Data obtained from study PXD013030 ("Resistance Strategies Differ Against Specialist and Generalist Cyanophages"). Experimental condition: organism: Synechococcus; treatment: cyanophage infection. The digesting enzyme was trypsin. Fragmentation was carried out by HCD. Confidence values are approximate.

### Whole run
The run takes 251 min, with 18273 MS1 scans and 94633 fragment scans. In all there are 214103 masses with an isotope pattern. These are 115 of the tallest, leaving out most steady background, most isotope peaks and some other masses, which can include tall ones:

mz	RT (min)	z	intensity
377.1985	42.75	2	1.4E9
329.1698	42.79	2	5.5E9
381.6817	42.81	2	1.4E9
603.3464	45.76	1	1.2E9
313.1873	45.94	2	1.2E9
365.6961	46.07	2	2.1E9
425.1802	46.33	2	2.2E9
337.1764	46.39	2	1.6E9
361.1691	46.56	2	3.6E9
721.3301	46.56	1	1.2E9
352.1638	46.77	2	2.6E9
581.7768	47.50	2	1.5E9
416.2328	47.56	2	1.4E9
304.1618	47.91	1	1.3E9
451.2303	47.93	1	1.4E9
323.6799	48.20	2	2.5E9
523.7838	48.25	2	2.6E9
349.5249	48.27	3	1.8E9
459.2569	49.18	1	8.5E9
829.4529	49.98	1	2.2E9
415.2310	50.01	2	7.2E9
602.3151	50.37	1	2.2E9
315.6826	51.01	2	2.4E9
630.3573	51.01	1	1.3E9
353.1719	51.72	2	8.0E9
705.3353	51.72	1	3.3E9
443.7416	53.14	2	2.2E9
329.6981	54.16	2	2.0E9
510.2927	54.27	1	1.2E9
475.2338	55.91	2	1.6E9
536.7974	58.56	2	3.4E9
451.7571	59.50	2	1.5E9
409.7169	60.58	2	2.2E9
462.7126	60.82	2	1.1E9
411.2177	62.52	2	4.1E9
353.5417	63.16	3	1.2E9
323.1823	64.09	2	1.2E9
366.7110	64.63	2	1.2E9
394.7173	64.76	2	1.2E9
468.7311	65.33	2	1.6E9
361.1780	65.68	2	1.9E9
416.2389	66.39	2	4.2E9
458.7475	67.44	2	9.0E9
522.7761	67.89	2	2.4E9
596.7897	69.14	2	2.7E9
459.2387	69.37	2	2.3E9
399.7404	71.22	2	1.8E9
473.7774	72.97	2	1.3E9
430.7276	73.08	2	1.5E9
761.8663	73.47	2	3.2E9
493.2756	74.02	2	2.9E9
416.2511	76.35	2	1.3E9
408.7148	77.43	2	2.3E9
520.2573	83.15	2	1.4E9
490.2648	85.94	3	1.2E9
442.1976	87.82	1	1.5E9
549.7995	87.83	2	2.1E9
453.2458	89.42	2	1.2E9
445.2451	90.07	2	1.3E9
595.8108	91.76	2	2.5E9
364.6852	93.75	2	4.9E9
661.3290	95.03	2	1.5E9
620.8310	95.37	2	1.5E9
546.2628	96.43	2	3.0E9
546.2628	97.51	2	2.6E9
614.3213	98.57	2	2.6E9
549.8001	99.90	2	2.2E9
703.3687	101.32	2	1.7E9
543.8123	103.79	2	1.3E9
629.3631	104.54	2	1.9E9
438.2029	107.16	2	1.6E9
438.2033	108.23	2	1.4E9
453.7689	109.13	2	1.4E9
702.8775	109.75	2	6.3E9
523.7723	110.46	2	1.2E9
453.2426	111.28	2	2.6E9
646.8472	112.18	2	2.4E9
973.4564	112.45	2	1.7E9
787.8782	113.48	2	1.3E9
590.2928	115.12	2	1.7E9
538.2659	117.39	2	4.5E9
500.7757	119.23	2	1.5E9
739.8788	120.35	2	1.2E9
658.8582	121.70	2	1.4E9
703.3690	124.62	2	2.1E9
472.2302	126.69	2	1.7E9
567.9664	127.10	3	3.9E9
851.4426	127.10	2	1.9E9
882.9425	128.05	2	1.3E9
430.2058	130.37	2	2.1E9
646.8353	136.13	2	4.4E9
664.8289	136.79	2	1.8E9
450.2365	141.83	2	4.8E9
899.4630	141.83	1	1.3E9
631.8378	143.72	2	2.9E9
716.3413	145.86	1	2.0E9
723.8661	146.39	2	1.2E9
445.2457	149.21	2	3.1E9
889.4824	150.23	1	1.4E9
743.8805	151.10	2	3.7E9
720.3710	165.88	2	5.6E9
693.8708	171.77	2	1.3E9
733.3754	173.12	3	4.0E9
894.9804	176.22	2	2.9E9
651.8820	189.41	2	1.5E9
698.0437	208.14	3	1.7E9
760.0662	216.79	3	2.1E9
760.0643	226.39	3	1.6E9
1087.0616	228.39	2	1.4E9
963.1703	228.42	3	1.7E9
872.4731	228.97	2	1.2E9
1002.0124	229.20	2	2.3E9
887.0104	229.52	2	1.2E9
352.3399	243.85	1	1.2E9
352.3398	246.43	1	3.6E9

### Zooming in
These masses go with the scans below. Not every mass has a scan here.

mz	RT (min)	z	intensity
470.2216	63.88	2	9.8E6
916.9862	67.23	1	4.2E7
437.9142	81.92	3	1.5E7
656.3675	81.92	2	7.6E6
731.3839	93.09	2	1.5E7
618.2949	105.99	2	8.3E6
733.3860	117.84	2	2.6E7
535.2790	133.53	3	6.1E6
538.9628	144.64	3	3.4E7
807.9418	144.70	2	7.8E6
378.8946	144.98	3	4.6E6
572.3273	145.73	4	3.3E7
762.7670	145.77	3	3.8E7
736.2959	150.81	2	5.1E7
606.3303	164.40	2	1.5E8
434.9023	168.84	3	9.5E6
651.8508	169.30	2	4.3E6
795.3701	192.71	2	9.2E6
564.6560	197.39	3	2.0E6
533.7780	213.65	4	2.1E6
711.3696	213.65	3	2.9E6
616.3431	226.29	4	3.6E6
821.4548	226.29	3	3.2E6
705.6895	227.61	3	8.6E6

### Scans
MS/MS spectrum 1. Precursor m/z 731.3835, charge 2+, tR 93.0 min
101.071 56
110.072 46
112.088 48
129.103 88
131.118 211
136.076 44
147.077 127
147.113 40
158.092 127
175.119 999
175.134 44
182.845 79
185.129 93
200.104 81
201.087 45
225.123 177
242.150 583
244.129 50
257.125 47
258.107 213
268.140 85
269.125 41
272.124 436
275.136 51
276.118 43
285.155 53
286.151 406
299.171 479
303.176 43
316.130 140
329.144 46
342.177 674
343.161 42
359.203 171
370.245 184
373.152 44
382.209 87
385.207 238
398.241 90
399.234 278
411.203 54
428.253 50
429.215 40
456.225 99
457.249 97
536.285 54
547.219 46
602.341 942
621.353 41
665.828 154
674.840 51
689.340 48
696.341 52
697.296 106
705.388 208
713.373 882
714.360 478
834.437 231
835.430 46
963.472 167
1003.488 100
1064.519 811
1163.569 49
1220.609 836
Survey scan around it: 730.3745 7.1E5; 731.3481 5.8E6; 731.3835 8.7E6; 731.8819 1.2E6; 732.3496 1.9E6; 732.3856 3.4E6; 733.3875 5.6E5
Labelled peaks: 175.119: y1 +R | 705.388: y7 | 834.437: y8 +E | 963.472: y9 +E | 1064.519: y10 +T | 1220.609: y12 +GV | 674.840: y13^2 +Q | 242.150: b2 +IQ | 299.171: b3 +G | 398.241: b4 +V | 158.092: y1-NH3 | 665.828: y13-H2O^2 | 225.123: b2-NH3 | 370.245: a4 | 285.155: int QGV | 101.071: imm(Q) | 112.088: imm(R-NH3)
Sequence: IQGVTEETTTGVAR
Chance of being right: 0.99
Other candidates: nothing close

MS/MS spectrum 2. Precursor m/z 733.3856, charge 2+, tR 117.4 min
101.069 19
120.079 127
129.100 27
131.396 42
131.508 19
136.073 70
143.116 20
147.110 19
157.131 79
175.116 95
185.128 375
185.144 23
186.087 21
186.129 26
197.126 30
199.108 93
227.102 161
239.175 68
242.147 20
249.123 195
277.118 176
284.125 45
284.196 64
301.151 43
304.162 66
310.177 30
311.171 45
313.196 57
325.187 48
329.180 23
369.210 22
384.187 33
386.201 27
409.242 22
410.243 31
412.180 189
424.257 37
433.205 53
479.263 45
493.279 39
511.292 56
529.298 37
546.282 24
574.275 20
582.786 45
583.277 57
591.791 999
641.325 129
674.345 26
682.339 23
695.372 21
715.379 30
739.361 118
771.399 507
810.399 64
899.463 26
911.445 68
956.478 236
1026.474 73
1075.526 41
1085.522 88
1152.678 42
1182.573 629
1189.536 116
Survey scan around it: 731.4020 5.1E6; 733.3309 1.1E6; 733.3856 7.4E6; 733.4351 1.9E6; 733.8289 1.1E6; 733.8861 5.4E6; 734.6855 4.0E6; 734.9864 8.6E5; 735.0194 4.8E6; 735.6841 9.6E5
Labelled peaks: -
Sequence: not identified

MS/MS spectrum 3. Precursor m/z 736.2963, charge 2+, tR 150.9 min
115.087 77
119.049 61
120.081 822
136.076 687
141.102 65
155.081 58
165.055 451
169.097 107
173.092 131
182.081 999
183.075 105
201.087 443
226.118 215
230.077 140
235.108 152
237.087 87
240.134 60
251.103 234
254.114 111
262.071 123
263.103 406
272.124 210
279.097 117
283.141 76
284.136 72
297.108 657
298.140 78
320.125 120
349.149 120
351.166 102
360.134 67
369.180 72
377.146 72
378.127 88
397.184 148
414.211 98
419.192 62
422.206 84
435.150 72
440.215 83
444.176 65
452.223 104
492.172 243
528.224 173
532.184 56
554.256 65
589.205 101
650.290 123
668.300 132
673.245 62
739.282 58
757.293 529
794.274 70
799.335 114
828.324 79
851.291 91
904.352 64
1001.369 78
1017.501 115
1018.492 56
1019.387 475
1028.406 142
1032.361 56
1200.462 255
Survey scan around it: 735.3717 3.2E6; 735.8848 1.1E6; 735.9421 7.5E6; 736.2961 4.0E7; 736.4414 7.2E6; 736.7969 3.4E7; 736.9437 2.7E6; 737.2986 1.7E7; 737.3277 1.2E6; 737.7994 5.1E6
Labelled peaks: -
Sequence: no reliable match

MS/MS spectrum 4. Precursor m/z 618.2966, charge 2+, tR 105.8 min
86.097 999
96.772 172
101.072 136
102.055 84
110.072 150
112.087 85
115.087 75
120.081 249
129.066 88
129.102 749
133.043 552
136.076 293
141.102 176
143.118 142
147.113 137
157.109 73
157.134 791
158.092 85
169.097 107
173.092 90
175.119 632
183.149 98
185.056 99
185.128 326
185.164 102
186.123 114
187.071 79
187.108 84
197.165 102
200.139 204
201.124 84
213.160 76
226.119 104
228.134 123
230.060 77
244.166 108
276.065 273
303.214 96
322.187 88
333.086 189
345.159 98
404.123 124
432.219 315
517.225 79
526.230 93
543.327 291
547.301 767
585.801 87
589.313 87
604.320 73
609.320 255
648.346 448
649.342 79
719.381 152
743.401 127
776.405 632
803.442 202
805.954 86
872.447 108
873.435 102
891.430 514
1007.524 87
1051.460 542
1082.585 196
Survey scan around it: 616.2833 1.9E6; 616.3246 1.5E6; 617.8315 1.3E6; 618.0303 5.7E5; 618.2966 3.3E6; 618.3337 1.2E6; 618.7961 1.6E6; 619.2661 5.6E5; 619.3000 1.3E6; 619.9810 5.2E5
Labelled peaks: 175.119: y1 +R | 322.187: y2 +F | 547.301: y4 +PQ | 648.346: y5 +T | 719.381: y6 +A | 776.405: y7 +G | 891.430: y8 +D | 1051.460: y9 +C[Carbamidomethyl] | 526.230: y9^2 | 185.128: b2 +AI | 345.159: b3 +C[Carbamidomethyl] | 157.109: y1-H2O | 158.092: y1-NH3 | 517.225: y9-H2O^2 | 157.134: a2 | 129.066: int GA | 173.092: int AT | 226.119: int PQ | 276.065: int C[Carbamidomethyl]D | 333.086: int C[Carbamidomethyl]DG | 404.123: int C[Carbamidomethyl]DGA | 86.097: imm(L/I) | 101.072: imm(Q) | 112.087: imm(R-NH3) | 120.081: imm(F) | 133.043: imm(C(cam))
Sequence: AIC[Carbamidomethyl]DGATPQFR
Chance of being right: 0.99
Other candidates: nothing close

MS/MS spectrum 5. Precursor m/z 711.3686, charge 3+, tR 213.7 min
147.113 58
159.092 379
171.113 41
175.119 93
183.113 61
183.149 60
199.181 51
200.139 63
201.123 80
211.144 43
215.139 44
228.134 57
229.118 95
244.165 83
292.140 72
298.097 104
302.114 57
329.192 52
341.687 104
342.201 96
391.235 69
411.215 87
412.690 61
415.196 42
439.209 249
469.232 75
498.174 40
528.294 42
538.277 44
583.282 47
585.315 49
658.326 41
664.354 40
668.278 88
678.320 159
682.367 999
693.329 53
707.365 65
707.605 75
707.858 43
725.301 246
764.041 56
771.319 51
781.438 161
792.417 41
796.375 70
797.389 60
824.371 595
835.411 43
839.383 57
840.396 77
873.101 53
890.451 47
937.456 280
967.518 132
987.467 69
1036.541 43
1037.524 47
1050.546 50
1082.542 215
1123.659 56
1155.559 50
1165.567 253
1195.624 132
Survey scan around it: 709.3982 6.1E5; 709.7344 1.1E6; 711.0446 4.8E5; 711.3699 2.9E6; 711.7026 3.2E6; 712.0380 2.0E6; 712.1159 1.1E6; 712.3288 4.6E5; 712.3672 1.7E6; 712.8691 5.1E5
Labelled peaks: 147.113: y1 +K | 244.165: y2 +P | 391.235: y3 +F | 528.294: y4 +H | 585.315: y5 +G | 682.367: y6 +P | 341.687: y6^2 | 781.438: y7 +V | 967.518: y8 +W | 1082.542: y9 +D | 1195.624: y10 +I | 298.097: b2 +C[Carbamidomethyl]H | 498.174: b4 +AE | 668.278: b6 +GI | 725.301: b7 +G | 824.371: b8 +V | 412.690: b8^2 | 937.456: b9 +I | 469.232: b9^2 | 1050.546: b10 +I | 1165.567: b11 +D | 583.282: b11^2 | 796.375: a8 | 171.113: int GI | 201.123: int ID-CO | 228.134: int GIG | 229.118: int ID | 292.140: int PGH | 302.114: int DW | 342.201: int IID | 415.196: int IDW | 439.209: int PGHF | 159.092: imm(W)
Sequence: C[Carbamidomethyl]HAEGIGVIIDWVPGHFPK
Chance of being right: 0.60
Other candidates: C[Carbamidomethyl]HAEGIGVILDWVPGHFPK (prob. 0.30)

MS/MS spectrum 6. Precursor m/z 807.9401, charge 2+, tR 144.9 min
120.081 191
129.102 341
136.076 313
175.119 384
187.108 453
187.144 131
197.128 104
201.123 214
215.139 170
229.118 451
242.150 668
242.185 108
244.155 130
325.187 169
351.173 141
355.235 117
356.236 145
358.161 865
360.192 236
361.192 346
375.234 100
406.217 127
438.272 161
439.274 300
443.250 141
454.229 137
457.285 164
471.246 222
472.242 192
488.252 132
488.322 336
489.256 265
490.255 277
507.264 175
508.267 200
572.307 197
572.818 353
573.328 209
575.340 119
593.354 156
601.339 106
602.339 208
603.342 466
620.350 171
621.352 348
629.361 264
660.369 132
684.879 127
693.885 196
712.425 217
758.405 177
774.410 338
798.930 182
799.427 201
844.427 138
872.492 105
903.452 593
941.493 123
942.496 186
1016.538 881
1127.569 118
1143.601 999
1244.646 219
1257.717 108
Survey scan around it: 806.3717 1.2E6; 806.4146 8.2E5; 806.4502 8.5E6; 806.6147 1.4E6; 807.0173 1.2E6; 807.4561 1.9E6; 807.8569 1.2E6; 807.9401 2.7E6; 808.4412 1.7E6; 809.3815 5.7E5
Labelled peaks: 175.119: y1 +R | 375.234: y3 +SL | 488.322: y4 +I | 603.342: y5 +D | 660.369: y6 +G | 774.410: y7 +N | 903.452: y8 +E | 1016.538: y9 +L | 572.818: y10^2 +K | 1257.717: y11 +I | 629.361: y11^2 | 693.885: y12^2 +E | 758.405: y13^2 +E | 229.118: b2 +VE | 358.161: b3 +E | 471.246: b4 +I | 712.425: b6 +KL | 1127.569: b10 | 620.350: y11-H2O^2 | 684.879: y12-H2O^2 | 201.123: a2 | 443.250: a4 | 798.930: parent-H2O^2 | 799.427: parent-NH3^2 | 242.185: int IK
Sequence: VEEIKLENGDISLR
Chance of being right: 0.99
Other candidates: nothing close

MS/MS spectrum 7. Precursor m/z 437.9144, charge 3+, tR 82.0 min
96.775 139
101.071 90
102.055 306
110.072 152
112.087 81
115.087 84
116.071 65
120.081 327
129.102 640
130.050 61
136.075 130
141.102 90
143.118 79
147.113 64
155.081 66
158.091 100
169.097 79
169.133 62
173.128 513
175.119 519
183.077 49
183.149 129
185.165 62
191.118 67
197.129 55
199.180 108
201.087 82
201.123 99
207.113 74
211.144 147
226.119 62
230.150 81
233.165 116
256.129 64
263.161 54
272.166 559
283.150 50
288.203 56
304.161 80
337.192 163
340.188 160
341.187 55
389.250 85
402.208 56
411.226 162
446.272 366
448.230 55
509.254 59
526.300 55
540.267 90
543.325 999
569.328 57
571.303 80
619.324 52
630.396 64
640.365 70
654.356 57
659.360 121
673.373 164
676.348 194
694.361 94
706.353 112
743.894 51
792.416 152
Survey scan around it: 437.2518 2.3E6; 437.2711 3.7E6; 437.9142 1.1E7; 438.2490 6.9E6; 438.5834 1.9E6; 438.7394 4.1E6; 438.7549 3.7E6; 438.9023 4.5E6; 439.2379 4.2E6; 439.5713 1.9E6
Labelled peaks: 175.119: y1 +R | 288.203: y2 +I | 389.250: y3 +T | 446.272: y4 +G | 543.325: y5 +P | 272.166: y5^2 | 230.150: b2 +TK | 569.328: b5 +PLE | 640.365: b6 +A | 158.091: y1-NH3 | 526.300: y5-NH3 | 263.161: y5-H2O^2 | 654.356: y6-H2O | 256.129: int PGT | 340.188: int PLE | 411.226: int PLEA | 540.267: int PLEAE | 102.055: imm(E) | 112.087: imm(R-NH3)
Sequence: TKPLEAEPGTIR
Chance of being right: 0.99
Other candidates: nothing close

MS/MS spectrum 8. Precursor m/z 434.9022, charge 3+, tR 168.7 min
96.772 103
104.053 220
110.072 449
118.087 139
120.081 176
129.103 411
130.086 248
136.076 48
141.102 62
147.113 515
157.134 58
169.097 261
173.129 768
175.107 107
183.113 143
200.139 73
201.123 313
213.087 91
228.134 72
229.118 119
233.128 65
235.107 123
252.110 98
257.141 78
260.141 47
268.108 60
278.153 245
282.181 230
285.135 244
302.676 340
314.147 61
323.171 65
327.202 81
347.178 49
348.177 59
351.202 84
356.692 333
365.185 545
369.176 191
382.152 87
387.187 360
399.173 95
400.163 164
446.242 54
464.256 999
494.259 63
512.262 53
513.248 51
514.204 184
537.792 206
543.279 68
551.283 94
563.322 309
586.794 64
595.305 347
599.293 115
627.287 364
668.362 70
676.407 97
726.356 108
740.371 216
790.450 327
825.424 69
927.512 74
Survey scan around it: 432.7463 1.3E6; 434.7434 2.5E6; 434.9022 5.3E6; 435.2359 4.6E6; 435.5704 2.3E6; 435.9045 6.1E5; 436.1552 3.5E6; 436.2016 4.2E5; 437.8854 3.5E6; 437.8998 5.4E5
Labelled peaks: 147.113: y1 +K | 278.153: y2 +M | 365.185: y3 +S | 464.256: y4 +V | 563.322: y5 +V | 676.407: y6 +I | 790.450: y7 +N | 927.512: y8 +H | 537.792: y9^2 +F | 595.305: y10^2 +D | 229.118: b2 +LD | 513.248: b4 +FH | 627.287: b5 +N | 314.147: b5^2 | 740.371: b6 +I | 129.103: y1-H2O | 130.086: y1-NH3 | 260.141: y2-H2O | 347.178: y3-H2O | 446.242: y4-H2O | 586.794: y10-NH3^2 | 201.123: a2 | 599.293: a5 | 200.139: int NI-CO | 228.134: int NI | 252.110: int HN | 257.141: int FH-CO | 285.135: int FH | 327.202: int NIV | 400.163: int DFH | 512.262: int FHNI | 514.204: int DFHN | 104.053: imm(M) | 110.072: imm(H) | 120.081: imm(F)
Sequence: LDFHNIVVSMK
Chance of being right: 0.99
Other candidates: nothing close

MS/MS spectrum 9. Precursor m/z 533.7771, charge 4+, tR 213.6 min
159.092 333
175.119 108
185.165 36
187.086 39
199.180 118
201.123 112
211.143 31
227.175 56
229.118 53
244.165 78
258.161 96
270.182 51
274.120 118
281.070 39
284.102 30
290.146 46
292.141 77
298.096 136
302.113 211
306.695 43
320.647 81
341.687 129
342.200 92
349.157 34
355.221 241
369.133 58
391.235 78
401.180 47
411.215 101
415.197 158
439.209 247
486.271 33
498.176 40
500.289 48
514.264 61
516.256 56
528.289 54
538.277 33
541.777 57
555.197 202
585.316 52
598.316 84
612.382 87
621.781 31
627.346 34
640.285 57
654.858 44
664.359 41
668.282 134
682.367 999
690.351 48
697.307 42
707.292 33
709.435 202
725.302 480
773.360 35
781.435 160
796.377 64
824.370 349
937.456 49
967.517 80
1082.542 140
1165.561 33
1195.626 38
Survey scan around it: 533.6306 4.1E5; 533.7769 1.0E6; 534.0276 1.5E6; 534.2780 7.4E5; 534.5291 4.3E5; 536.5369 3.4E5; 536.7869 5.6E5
Labelled peaks: 244.165: y2 +PK | 391.235: y3 +F | 528.289: y4 +H | 585.316: y5 +G | 682.367: y6 +P | 341.687: y6^2 | 781.435: y7 +V | 967.517: y8 +W | 1082.542: y9 +D | 541.777: y9^2 | 1195.626: y10 +I | 598.316: y10^2 | 654.858: y11^2 +I | 298.096: b2 +C[Carbamidomethyl]H | 369.133: b3 +A | 498.176: b4 +E | 555.197: b5 +G | 668.282: b6 +I | 725.302: b7 +G | 824.370: b8 +V | 937.456: b9 +I | 1165.561: b11 +ID | 707.292: b7-H2O | 640.285: a6 | 697.307: a7 | 796.377: a8 | 199.180: int II-CO | 201.123: int ID-CO | 227.175: int II | 229.118: int ID | 270.182: int IGV | 274.120: int DW-CO | 292.141: int PGH | 302.113: int DW | 342.200: int IID | 401.180: int DWV | 415.197: int IDW | 439.209: int PGHF | 514.264: int IDWV | 159.092: imm(W)
Sequence: C[Carbamidomethyl]HAEGIGVIIDWVPGHFPK
Chance of being right: 0.65
Other candidates: C[Carbamidomethyl]HAEGIGVILDWVPGHFPK (prob. 0.30)

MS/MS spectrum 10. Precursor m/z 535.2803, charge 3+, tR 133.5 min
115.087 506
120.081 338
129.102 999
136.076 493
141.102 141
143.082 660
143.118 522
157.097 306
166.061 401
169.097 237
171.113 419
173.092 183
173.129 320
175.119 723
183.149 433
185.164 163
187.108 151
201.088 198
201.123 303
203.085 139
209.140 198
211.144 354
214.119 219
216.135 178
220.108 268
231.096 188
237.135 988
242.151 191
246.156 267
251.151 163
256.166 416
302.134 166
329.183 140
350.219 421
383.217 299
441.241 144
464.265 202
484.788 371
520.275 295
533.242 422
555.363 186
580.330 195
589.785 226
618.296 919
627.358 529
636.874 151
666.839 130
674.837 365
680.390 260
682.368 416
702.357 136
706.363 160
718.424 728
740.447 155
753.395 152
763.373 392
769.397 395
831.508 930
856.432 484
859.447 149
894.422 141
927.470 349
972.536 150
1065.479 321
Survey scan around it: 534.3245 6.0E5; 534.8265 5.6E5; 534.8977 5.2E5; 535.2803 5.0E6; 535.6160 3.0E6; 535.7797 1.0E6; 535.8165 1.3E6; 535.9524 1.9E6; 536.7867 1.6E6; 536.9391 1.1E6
Labelled peaks: 175.119: y1 +R | 246.156: y2 +A | 383.217: y3 +H | 520.275: y4 +H | 763.373: y6 +GW | 894.422: y7 +M | 1065.479: y9 +GN | 533.242: y9^2 | 589.785: y10^2 +I | 618.296: y11^2 +G | 674.837: y12^2 +I | 157.097: b2 +VG | 256.166: b3 +V | 129.102: a2
Sequence: VGVIGIGNMGWHHAR
Chance of being right: 0.99
Other candidates: nothing close

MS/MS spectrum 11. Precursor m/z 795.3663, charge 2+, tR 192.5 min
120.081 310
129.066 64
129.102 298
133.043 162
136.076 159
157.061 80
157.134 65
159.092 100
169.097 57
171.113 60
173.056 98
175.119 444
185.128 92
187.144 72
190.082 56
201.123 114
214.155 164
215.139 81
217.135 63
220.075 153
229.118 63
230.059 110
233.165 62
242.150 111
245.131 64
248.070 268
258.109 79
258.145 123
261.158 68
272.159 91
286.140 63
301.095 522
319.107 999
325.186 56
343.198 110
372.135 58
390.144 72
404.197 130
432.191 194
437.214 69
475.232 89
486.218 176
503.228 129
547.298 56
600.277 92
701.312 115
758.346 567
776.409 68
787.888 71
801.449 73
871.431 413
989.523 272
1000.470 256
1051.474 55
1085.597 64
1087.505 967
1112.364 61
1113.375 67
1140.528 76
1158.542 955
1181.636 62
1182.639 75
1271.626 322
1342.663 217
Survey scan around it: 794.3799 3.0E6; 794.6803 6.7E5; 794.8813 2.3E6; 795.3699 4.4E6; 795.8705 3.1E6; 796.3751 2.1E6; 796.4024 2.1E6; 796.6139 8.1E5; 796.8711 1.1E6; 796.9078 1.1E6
Labelled peaks: 175.119: y1 +R | 437.214: y3 +FD | 600.277: y4 +Y | 758.346: y6 +GT | 871.431: y7 +I | 1000.470: y8 +E | 1087.505: y9 +S | 1158.542: y10 +A | 1271.626: y11 +L | 1342.663: y12 +A | 248.070: b2 +C[Carbamidomethyl]S | 319.107: b3 +A | 432.191: b4 +L | 503.228: b5 +A | 1140.528: y10-H2O | 230.059: b2-H2O | 301.095: b3-H2O | 133.043: a1 | 220.075: a2 | 404.197: a4 | 475.232: a5 | 157.134: int AL-CO | 171.113: int IG | 185.128: int AL | 272.159: int SAL | 343.198: int SALA | 120.081: imm(F) | 136.076: imm(Y)
Sequence: C[Carbamidomethyl]SALASEIGTYFDR
Chance of being right: 0.99
Other candidates: nothing close

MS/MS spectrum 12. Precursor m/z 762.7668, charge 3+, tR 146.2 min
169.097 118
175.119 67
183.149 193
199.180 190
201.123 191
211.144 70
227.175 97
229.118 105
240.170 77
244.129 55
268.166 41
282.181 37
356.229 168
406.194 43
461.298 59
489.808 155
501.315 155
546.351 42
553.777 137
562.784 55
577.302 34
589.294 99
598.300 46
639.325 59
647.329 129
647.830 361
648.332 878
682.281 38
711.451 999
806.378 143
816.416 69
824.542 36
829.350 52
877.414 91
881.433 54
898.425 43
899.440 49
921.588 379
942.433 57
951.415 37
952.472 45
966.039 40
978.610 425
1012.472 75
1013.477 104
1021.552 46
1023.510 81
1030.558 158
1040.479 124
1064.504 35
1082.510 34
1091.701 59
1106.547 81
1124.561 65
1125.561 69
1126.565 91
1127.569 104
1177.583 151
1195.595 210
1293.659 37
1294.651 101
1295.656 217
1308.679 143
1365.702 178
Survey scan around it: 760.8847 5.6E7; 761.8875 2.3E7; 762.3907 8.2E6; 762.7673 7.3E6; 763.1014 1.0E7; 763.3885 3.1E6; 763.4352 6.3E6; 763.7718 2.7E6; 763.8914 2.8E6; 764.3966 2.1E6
Labelled peaks: 175.119: y1 +R | 501.315: y4 +PTK | 711.451: y6 +PL | 356.229: y6^2 | 824.542: y7 +I | 921.588: y8 +P | 461.298: y8^2 | 978.610: y9 +G | 489.808: y9^2 | 1091.701: y10 +I | 546.351: y10^2 | 966.039: y19^2 | 1030.558: y20^2 +E | 227.175: b2 +II | 881.433: b8 | 952.472: b9 +A | 1023.510: b10 +A | 1124.561: b11 +T | 562.784: b11^2 | 1195.595: b12 +A | 598.300: b12^2 | 1308.679: b13 +I | 1365.702: b14 +G | 1021.552: y20-H2O^2 | 1106.547: b11-H2O | 553.777: b11-H2O^2 | 1177.583: b12-H2O | 589.294: b12-H2O^2 | 199.180: a2 | 183.149: int PI-CO | 211.144: int PI | 244.129: int TAA | 268.166: int IGP | 1125.561: b11 isotope | 1126.565: b11 2nd isotope | 1127.569: b11 3rd isotope
Sequence: IIETADHTAATAIGPIPLPTKR
Chance of being right: 0.99
Other candidates: nothing close

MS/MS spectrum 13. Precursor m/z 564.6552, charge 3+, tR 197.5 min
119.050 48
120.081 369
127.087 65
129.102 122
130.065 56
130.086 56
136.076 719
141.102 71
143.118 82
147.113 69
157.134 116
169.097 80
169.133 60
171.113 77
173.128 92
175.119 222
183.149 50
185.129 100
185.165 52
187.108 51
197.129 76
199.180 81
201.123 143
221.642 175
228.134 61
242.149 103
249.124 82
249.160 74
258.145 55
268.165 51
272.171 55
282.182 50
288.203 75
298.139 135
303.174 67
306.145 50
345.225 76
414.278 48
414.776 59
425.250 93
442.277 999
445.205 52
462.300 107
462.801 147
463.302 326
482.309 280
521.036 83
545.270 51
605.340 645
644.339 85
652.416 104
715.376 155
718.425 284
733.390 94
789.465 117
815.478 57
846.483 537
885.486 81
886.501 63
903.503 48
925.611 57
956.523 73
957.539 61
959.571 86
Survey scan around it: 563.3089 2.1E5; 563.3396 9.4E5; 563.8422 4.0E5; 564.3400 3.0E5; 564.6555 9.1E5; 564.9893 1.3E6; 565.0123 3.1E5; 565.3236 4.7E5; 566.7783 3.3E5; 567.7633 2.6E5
Labelled peaks: -
Sequence: not identified

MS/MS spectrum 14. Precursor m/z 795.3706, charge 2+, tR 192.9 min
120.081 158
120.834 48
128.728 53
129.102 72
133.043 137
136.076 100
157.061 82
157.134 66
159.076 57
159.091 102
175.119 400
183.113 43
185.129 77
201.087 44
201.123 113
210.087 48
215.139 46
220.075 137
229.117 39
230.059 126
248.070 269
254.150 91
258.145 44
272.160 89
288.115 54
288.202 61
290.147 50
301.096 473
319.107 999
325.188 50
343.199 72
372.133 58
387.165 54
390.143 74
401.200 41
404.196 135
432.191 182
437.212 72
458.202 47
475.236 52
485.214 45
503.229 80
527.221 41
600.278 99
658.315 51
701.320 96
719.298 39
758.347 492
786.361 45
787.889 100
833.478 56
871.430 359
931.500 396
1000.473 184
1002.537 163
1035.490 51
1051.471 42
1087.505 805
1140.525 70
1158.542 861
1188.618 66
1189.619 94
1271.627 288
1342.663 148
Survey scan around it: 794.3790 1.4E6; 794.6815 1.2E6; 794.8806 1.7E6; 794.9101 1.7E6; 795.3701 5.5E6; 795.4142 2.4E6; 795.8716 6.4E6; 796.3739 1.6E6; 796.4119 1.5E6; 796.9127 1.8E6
Same precursor as scan 11 and at about the same time. The peaks in common include scan 11's y4, y6, y7, y8, y9, y10, y11 and y12.
Labelled peaks: 175.119: y1 +R | 290.147: y2 +D | 437.212: y3 +F | 600.278: y4 +Y | 701.320: y5 +T | 758.347: y6 +G | 871.430: y7 +I | 1000.473: y8 +E | 1087.505: y9 +S | 1158.542: y10 +A | 1271.627: y11 +L | 1342.663: y12 +A | 248.070: b2 +C[Carbamidomethyl]S | 319.107: b3 +A | 432.191: b4 +L | 503.229: b5 +A | 719.298: b7 +SE | 1140.525: y10-H2O | 230.059: b2-H2O | 301.096: b3-H2O | 485.214: b5-H2O | 133.043: a1 | 220.075: a2 | 404.196: a4 | 475.236: a5 | 786.361: parent-H2O^2 | 157.134: int AL-CO | 159.076: int SA | 185.129: int AL | 254.150: int SAL-H2O | 272.160: int SAL | 343.199: int SALA | 401.200: int LASE | 120.081: imm(F) | 136.076: imm(Y)
Sequence: C[Carbamidomethyl]SALASEIGTYFDR
Chance of being right: 0.99
Other candidates: nothing close

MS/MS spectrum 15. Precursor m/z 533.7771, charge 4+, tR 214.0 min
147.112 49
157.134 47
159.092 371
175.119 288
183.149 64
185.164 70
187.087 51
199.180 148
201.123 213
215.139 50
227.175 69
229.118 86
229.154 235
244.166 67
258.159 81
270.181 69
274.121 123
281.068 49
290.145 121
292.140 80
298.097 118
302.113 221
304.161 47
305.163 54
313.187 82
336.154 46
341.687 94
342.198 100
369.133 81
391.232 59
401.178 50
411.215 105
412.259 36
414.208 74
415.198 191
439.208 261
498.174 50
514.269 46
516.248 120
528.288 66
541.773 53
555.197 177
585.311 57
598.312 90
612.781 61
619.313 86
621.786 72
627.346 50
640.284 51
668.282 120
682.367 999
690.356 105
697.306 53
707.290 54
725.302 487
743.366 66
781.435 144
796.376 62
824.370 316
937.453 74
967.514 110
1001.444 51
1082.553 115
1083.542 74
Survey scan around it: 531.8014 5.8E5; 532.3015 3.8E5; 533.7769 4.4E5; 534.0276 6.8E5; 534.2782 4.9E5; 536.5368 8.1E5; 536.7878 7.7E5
Labelled peaks: 147.112: y1 +K | 244.166: y2 +P | 391.232: y3 +F | 528.288: y4 +H | 585.311: y5 +G | 682.367: y6 +P | 341.687: y6^2 | 781.435: y7 +V | 967.514: y8 +W | 541.773: y9^2 +D | 598.312: y10^2 +I | 298.097: b2 +C[Carbamidomethyl]H | 369.133: b3 +A | 498.174: b4 +E | 555.197: b5 +G | 668.282: b6 +I | 725.302: b7 +G | 824.370: b8 +V | 937.453: b9 +I | 707.290: b7-H2O | 640.284: a6 | 697.306: a7 | 796.376: a8 | 199.180: int II-CO | 201.123: int ID-CO | 227.175: int II | 229.118: int ID | 270.181: int IGV | 292.140: int PGH | 302.113: int DW | 401.178: int DWV | 415.198: int IDW | 439.208: int PGHF | 159.092: imm(W)
Sequence: C[Carbamidomethyl]HAEGIGVIIDWVPGHFPK
Chance of being right: 0.65
Other candidates: C[Carbamidomethyl]HAEGIGVILDWVPGHFPK (prob. 0.30)

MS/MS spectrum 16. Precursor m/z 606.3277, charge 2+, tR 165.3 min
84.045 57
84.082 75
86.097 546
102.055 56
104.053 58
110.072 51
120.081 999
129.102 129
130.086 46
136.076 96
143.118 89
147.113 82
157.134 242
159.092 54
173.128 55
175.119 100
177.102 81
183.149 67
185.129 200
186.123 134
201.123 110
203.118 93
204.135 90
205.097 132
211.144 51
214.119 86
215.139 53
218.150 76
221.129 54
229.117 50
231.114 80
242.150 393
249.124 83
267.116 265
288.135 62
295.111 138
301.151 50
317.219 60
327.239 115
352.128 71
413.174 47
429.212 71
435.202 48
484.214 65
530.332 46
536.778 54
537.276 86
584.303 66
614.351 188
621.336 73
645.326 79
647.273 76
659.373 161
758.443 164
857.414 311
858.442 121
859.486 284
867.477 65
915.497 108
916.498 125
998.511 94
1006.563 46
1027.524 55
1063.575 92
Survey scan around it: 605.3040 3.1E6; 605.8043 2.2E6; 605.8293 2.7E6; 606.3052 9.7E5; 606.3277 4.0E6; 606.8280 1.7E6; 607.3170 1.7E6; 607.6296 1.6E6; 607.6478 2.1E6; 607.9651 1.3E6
Labelled peaks: 413.174: y4 | 484.214: y5 +A | 647.273: y6 +Y | 857.414: y8 +PL | 429.212: y8^2 | 1027.524: y10 +GL | 185.129: b2 +AI | 242.150: b3 +G | 157.134: a2 | 645.326: int PLYAAE | 84.045: imm(E-H2O) | 86.097: imm(L/I) | 102.055: imm(E) | 110.072: imm(H) | 136.076: imm(Y)
Sequence: AIGLPLYAAEGH
Chance of being right: 0.90
Other candidates: nothing close
Probable co-eluting peptide: FGFTVENVVAK [z=2] - 147.113: y1 | 205.097: b2 | 218.150: y2 | 317.219: y3 | 530.332: y5 | 659.373: y6 | 758.443: y7 | 859.486: y8 | 1006.563: y9 | 1063.575: y10

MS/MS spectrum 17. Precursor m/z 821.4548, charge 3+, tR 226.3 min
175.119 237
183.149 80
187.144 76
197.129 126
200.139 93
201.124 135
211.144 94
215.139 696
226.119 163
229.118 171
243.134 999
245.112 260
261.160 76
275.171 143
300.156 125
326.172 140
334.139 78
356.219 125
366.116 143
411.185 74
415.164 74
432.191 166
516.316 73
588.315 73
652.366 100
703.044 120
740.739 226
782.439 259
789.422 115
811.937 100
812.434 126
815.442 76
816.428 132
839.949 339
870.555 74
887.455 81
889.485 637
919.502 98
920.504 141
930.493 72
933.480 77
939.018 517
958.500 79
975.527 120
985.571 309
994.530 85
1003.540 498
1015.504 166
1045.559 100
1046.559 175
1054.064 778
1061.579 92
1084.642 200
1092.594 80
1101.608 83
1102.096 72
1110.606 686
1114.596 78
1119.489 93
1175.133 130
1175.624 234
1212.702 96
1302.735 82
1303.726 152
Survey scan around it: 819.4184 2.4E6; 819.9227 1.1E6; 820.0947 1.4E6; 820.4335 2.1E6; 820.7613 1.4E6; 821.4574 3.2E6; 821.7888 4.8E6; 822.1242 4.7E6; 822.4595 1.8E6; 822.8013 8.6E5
Labelled peaks: 275.171: y3 +GAK | 1061.579: y10 | 1175.624: y11 +N | 588.315: y11^2 | 1303.726: y12 +K | 652.366: y12^2 | 782.439: y14^2 +FL | 839.949: y15^2 +D | 889.485: y16^2 +V | 939.018: y17^2 +V | 1003.540: y18^2 +E | 1054.064: y19^2 +T | 703.044: y19^3 | 1110.606: y20^2 +L | 740.739: y20^3 | 1175.133: y21^2 +E | 243.134: b2 +LE | 356.219: b3 +L | 200.139: y2-H2O | 201.124: y2-NH3 | 930.493: y17-NH3^2 | 994.530: y18-H2O^2 | 1045.559: y19-NH3^2 | 1101.608: y20-H2O^2 | 1102.096: y20-NH3^2 | 1114.596: b20-NH3^2 | 215.139: a2 | 815.442: parent-H2O^3 | 229.118: int EV | 261.160: int FL
Sequence: LELTEVVDFLKNPDRFTAVGAK
Chance of being right: 0.90
Other candidates: nothing close

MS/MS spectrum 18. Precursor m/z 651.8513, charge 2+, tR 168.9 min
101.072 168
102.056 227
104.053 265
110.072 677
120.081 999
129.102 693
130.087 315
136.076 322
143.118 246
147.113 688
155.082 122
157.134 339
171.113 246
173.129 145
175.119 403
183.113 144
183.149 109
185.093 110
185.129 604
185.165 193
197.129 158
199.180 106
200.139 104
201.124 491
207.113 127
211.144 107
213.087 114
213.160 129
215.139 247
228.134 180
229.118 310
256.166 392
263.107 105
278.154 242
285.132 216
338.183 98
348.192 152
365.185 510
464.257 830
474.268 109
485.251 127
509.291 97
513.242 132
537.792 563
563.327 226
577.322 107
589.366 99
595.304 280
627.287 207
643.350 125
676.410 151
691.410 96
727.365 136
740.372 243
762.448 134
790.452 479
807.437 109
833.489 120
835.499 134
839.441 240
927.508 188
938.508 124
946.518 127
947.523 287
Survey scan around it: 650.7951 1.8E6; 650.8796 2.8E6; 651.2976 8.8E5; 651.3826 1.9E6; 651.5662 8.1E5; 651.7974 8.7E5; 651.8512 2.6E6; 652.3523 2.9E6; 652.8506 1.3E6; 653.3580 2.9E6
Same neutral mass as scan 8, in a different charge state and at about the same time. The peaks in common include that scan's y3, y4, y5, y6, y7, y8, y9^2 and y10^2.
Labelled peaks: 147.113: y1 +K | 278.154: y2 +M | 365.185: y3 +S | 464.257: y4 +V | 563.327: y5 +V | 676.410: y6 +I | 790.452: y7 +N | 927.508: y8 +H | 537.792: y9^2 +F | 595.304: y10^2 +D | 229.118: b2 +LD | 513.242: b4 +FH | 627.287: b5 +N | 740.372: b6 +I | 839.441: b7 +V | 938.508: b8 +V | 129.102: y1-H2O | 130.087: y1-NH3 | 201.124: a2 | 348.192: a3 | 485.251: a4 | 185.165: int IV-CO | 200.139: int NI-CO | 213.160: int IV | 228.134: int NI | 104.053: imm(M) | 110.072: imm(H) | 120.081: imm(F)
Sequence: LDFHNIVVSMK
Chance of being right: 0.99
Other candidates: nothing close

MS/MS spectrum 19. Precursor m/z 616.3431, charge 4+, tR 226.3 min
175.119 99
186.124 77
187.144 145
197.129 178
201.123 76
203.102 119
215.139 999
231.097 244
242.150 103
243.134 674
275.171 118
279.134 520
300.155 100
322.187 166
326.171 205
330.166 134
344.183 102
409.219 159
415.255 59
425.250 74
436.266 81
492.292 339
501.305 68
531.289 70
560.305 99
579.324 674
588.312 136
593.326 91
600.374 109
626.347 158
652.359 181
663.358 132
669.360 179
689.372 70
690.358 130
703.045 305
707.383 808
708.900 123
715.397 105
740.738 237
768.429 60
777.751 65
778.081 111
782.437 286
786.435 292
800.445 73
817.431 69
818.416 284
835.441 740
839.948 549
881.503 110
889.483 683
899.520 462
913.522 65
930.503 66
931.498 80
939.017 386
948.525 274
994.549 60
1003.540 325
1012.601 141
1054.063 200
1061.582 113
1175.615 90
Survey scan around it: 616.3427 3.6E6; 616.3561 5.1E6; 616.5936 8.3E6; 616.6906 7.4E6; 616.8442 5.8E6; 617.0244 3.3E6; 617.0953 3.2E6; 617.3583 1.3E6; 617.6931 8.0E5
The same neutral mass as scan 17, at another charge and at about the same time. Shared peaks include that scan's y14^2, y15^2, y16^2, y17^2, y18^2, y19^2, y19^3 and y20^3.
Labelled peaks: 275.171: y3 +GAK | 425.250: y8^2 | 1061.582: y10 +PD | 531.289: y10^2 | 1175.615: y11 +N | 588.312: y11^2 | 652.359: y12^2 +K | 708.900: y13^2 +L | 782.437: y14^2 +F | 839.948: y15^2 +D | 560.305: y15^3 | 889.483: y16^2 +V | 593.326: y16^3 | 939.017: y17^2 +V | 626.347: y17^3 | 1003.540: y18^2 +E | 669.360: y18^3 | 1054.063: y19^2 +T | 703.045: y19^3 | 740.738: y20^3 +L | 243.134: b2 +LE | 201.123: y2-NH3 | 930.503: y17-NH3^2 | 215.139: a2 | 203.102: int TE-CO | 231.097: int TE | 326.171: int ELT-H2O | 330.166: int TEV | 344.183: int ELT
Sequence: LELTEVVDFLKNPDRFTAVGAK
Chance of being right: 0.90
Other candidates: nothing close

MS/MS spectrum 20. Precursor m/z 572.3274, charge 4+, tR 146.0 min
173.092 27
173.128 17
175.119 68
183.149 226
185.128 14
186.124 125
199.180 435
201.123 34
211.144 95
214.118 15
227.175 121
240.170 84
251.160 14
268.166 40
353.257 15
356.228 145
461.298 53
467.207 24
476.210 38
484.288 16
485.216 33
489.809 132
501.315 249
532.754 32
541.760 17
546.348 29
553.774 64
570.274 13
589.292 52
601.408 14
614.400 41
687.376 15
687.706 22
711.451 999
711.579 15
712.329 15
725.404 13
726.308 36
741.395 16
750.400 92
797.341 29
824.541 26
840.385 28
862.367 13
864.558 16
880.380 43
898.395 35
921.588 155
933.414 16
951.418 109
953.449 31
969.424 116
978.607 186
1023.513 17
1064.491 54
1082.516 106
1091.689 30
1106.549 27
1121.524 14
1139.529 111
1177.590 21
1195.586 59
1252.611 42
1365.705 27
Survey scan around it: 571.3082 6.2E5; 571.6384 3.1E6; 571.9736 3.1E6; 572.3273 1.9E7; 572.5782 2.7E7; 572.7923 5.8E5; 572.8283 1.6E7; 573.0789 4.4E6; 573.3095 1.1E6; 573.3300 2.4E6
Same neutral mass as scan 12, at another charge and at about the same time. The peaks in common include scan 12's y6^2, y7, y8, y8^2, y9, y9^2, y10 and y10^2.
Labelled peaks: 175.119: y1 +R | 501.315: y4 +PTK | 251.160: y4^2 | 614.400: y5 +L | 711.451: y6 +P | 356.228: y6^2 | 824.541: y7 +I | 921.588: y8 +P | 461.298: y8^2 | 978.607: y9 +G | 489.809: y9^2 | 1091.689: y10 +I | 546.348: y10^2 | 687.376: y20^3 | 227.175: b2 +II | 1023.513: b10 | 1195.586: b12 +TA | 1365.705: b14 +IG | 484.288: y4-NH3 | 1106.549: b11-H2O | 553.774: b11-H2O^2 | 1177.590: b12-H2O | 589.292: b12-H2O^2 | 199.180: a2 | 173.092: int TA | 183.149: int PI-CO | 185.128: int AI | 211.144: int PI | 268.166: int IGP | 687.706: y20^3 isotope
Sequence: IIETADHTAATAIGPIPLPTKR
Chance of being right: 0.90
Other candidates: nothing close

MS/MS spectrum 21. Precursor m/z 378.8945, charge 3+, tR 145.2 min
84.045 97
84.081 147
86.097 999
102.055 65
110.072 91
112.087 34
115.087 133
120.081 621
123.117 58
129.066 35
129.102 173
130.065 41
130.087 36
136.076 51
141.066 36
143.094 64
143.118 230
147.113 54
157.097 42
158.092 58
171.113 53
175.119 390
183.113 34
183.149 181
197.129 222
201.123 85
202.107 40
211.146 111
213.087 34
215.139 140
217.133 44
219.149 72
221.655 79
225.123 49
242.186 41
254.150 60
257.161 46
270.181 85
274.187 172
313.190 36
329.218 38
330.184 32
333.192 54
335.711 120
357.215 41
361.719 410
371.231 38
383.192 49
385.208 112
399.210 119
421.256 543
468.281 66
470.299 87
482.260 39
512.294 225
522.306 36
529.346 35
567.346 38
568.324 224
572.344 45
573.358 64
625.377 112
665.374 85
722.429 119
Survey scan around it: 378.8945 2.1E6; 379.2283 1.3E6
Labelled peaks: 175.119: y1 +R | 399.210: y3 +HS | 512.294: y4 +I | 625.377: y5 +L | 313.190: y5^2 | 722.429: y6 +P | 361.719: y6^2 | 158.092: y1-NH3 | 225.123: b2-H2O | 102.055: a1 | 215.139: a2 | 84.045: imm(E-H2O) | 86.097: imm(L/I) | 110.072: imm(H) | 112.087: imm(R-NH3)
Sequence: ELGLPLIHSR
Chance of being right: 0.70
Other candidates: nothing close

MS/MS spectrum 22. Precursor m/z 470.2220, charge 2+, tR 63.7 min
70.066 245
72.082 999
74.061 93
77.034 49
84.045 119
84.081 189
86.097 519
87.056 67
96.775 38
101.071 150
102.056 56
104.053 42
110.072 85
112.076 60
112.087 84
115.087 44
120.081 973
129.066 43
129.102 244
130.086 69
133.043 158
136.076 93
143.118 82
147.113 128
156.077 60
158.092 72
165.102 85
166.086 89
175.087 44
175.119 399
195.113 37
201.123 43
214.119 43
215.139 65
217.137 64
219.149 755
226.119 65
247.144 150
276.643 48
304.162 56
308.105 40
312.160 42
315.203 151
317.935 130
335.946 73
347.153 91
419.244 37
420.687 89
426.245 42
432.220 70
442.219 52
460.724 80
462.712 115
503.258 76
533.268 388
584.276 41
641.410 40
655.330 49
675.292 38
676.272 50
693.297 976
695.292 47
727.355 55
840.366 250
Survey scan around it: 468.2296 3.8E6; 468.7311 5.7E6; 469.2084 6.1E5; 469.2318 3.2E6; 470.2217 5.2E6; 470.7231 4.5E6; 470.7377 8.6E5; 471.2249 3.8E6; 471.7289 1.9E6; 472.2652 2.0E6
Labelled peaks: 175.119: y1 +R | 304.162: y2 +E | 432.220: y3 +Q | 533.268: y4 +T | 693.297: y5 +C[Carbamidomethyl] | 347.153: y5^2 | 840.366: y6 +F | 420.687: y6^2 | 247.144: b2 +VF | 158.092: y1-NH3 | 675.292: y5-H2O | 676.272: y5-NH3 | 219.149: a2 | 308.105: int FC[Carbamidomethyl] | 72.082: imm(V) | 74.061: imm(T) | 84.045: imm(E-H2O) | 101.071: imm(Q) | 102.056: imm(E) | 112.087: imm(R-NH3) | 120.081: imm(F) | 133.043: imm(C(cam))
Sequence: VFC[Carbamidomethyl]TQER
Chance of being right: 0.99
Other candidates: nothing close

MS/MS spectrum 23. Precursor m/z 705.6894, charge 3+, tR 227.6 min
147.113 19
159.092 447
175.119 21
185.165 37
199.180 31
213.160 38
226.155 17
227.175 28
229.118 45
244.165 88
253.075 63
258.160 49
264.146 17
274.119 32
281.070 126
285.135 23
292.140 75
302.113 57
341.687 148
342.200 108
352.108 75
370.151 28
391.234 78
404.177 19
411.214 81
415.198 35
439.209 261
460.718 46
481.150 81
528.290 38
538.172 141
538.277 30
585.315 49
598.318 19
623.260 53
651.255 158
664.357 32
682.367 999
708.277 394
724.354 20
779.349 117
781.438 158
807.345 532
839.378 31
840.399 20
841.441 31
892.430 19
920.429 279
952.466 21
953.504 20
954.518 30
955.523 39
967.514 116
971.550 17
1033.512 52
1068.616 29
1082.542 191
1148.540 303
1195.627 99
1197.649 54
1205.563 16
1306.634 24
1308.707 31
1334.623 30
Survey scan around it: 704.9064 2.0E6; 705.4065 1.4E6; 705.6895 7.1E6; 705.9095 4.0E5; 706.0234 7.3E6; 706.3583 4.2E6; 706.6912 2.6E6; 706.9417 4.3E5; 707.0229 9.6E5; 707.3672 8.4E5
Labelled peaks: 147.113: y1 +K | 244.165: y2 +P | 391.234: y3 +F | 528.290: y4 +H | 585.315: y5 +G | 682.367: y6 +P | 341.687: y6^2 | 781.438: y7 +V | 967.514: y8 +W | 1082.542: y9 +D | 1195.627: y10 +I | 598.318: y10^2 | 1308.707: y11 +I | 281.070: b2 +C[Pyro-carbamidomethyl]H | 352.108: b3 +A | 481.150: b4 +E | 538.172: b5 +G | 651.255: b6 +I | 708.277: b7 +G | 807.345: b8 +V | 404.177: b8^2 | 920.429: b9 +I | 460.718: b9^2 | 1033.512: b10 +I | 1148.540: b11 +D | 1334.623: b12 +W | 226.155: y2-H2O | 253.075: a2 | 623.260: a6 | 779.349: a8 | 892.430: a9 | 185.165: int VI-CO | 199.180: int II-CO | 213.160: int VI | 227.175: int II | 229.118: int ID | 274.119: int DW-CO | 285.135: int HF | 292.140: int PGH | 302.113: int DW | 342.200: int IID | 415.198: int IDW | 439.209: int PGHF | 159.092: imm(W)
Sequence: C[Pyro-carbamidomethyl]HAEGIGVIIDWVPGHFPK
Chance of being right: 0.50
Other candidates: C[Pyro-carbamidomethyl]HAEGIGVILDWVPGHFPK (prob. 0.25)

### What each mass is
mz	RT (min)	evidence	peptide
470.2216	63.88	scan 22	VFC[Carbamidomethyl]TQER
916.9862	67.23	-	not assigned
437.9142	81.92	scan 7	TKPLEAEPGTIR
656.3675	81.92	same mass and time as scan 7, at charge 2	TKPLEAEPGTIR
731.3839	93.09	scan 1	IQGVTEETTTGVAR
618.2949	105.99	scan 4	AIC[Carbamidomethyl]DGATPQFR
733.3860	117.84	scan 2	not assigned
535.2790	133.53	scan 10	VGVIGIGNMGWHHAR
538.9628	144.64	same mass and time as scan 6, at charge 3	VEEIKLENGDISLR
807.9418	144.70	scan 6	VEEIKLENGDISLR
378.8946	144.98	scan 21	ELGLPLIHSR (uncertain)
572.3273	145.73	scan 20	IIETADHTAATAIGPIPLPTKR
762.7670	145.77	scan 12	IIETADHTAATAIGPIPLPTKR
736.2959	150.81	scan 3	not assigned
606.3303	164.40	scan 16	AIGLPLYAAEGH
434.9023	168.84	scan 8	LDFHNIVVSMK
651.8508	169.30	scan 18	LDFHNIVVSMK
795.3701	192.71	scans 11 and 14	C[Carbamidomethyl]SALASEIGTYFDR
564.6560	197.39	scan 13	not assigned
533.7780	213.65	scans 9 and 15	C[Carbamidomethyl]HAEGIGVIIDWVPGHFPK (I or L uncertain)
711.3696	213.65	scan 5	C[Carbamidomethyl]HAEGIGVIIDWVPGHFPK (I or L uncertain)
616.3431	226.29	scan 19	LELTEVVDFLKNPDRFTAVGAK
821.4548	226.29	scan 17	LELTEVVDFLKNPDRFTAVGAK
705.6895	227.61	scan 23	C[Pyro-carbamidomethyl]HAEGIGVIIDWVPGHFPK (only a guess)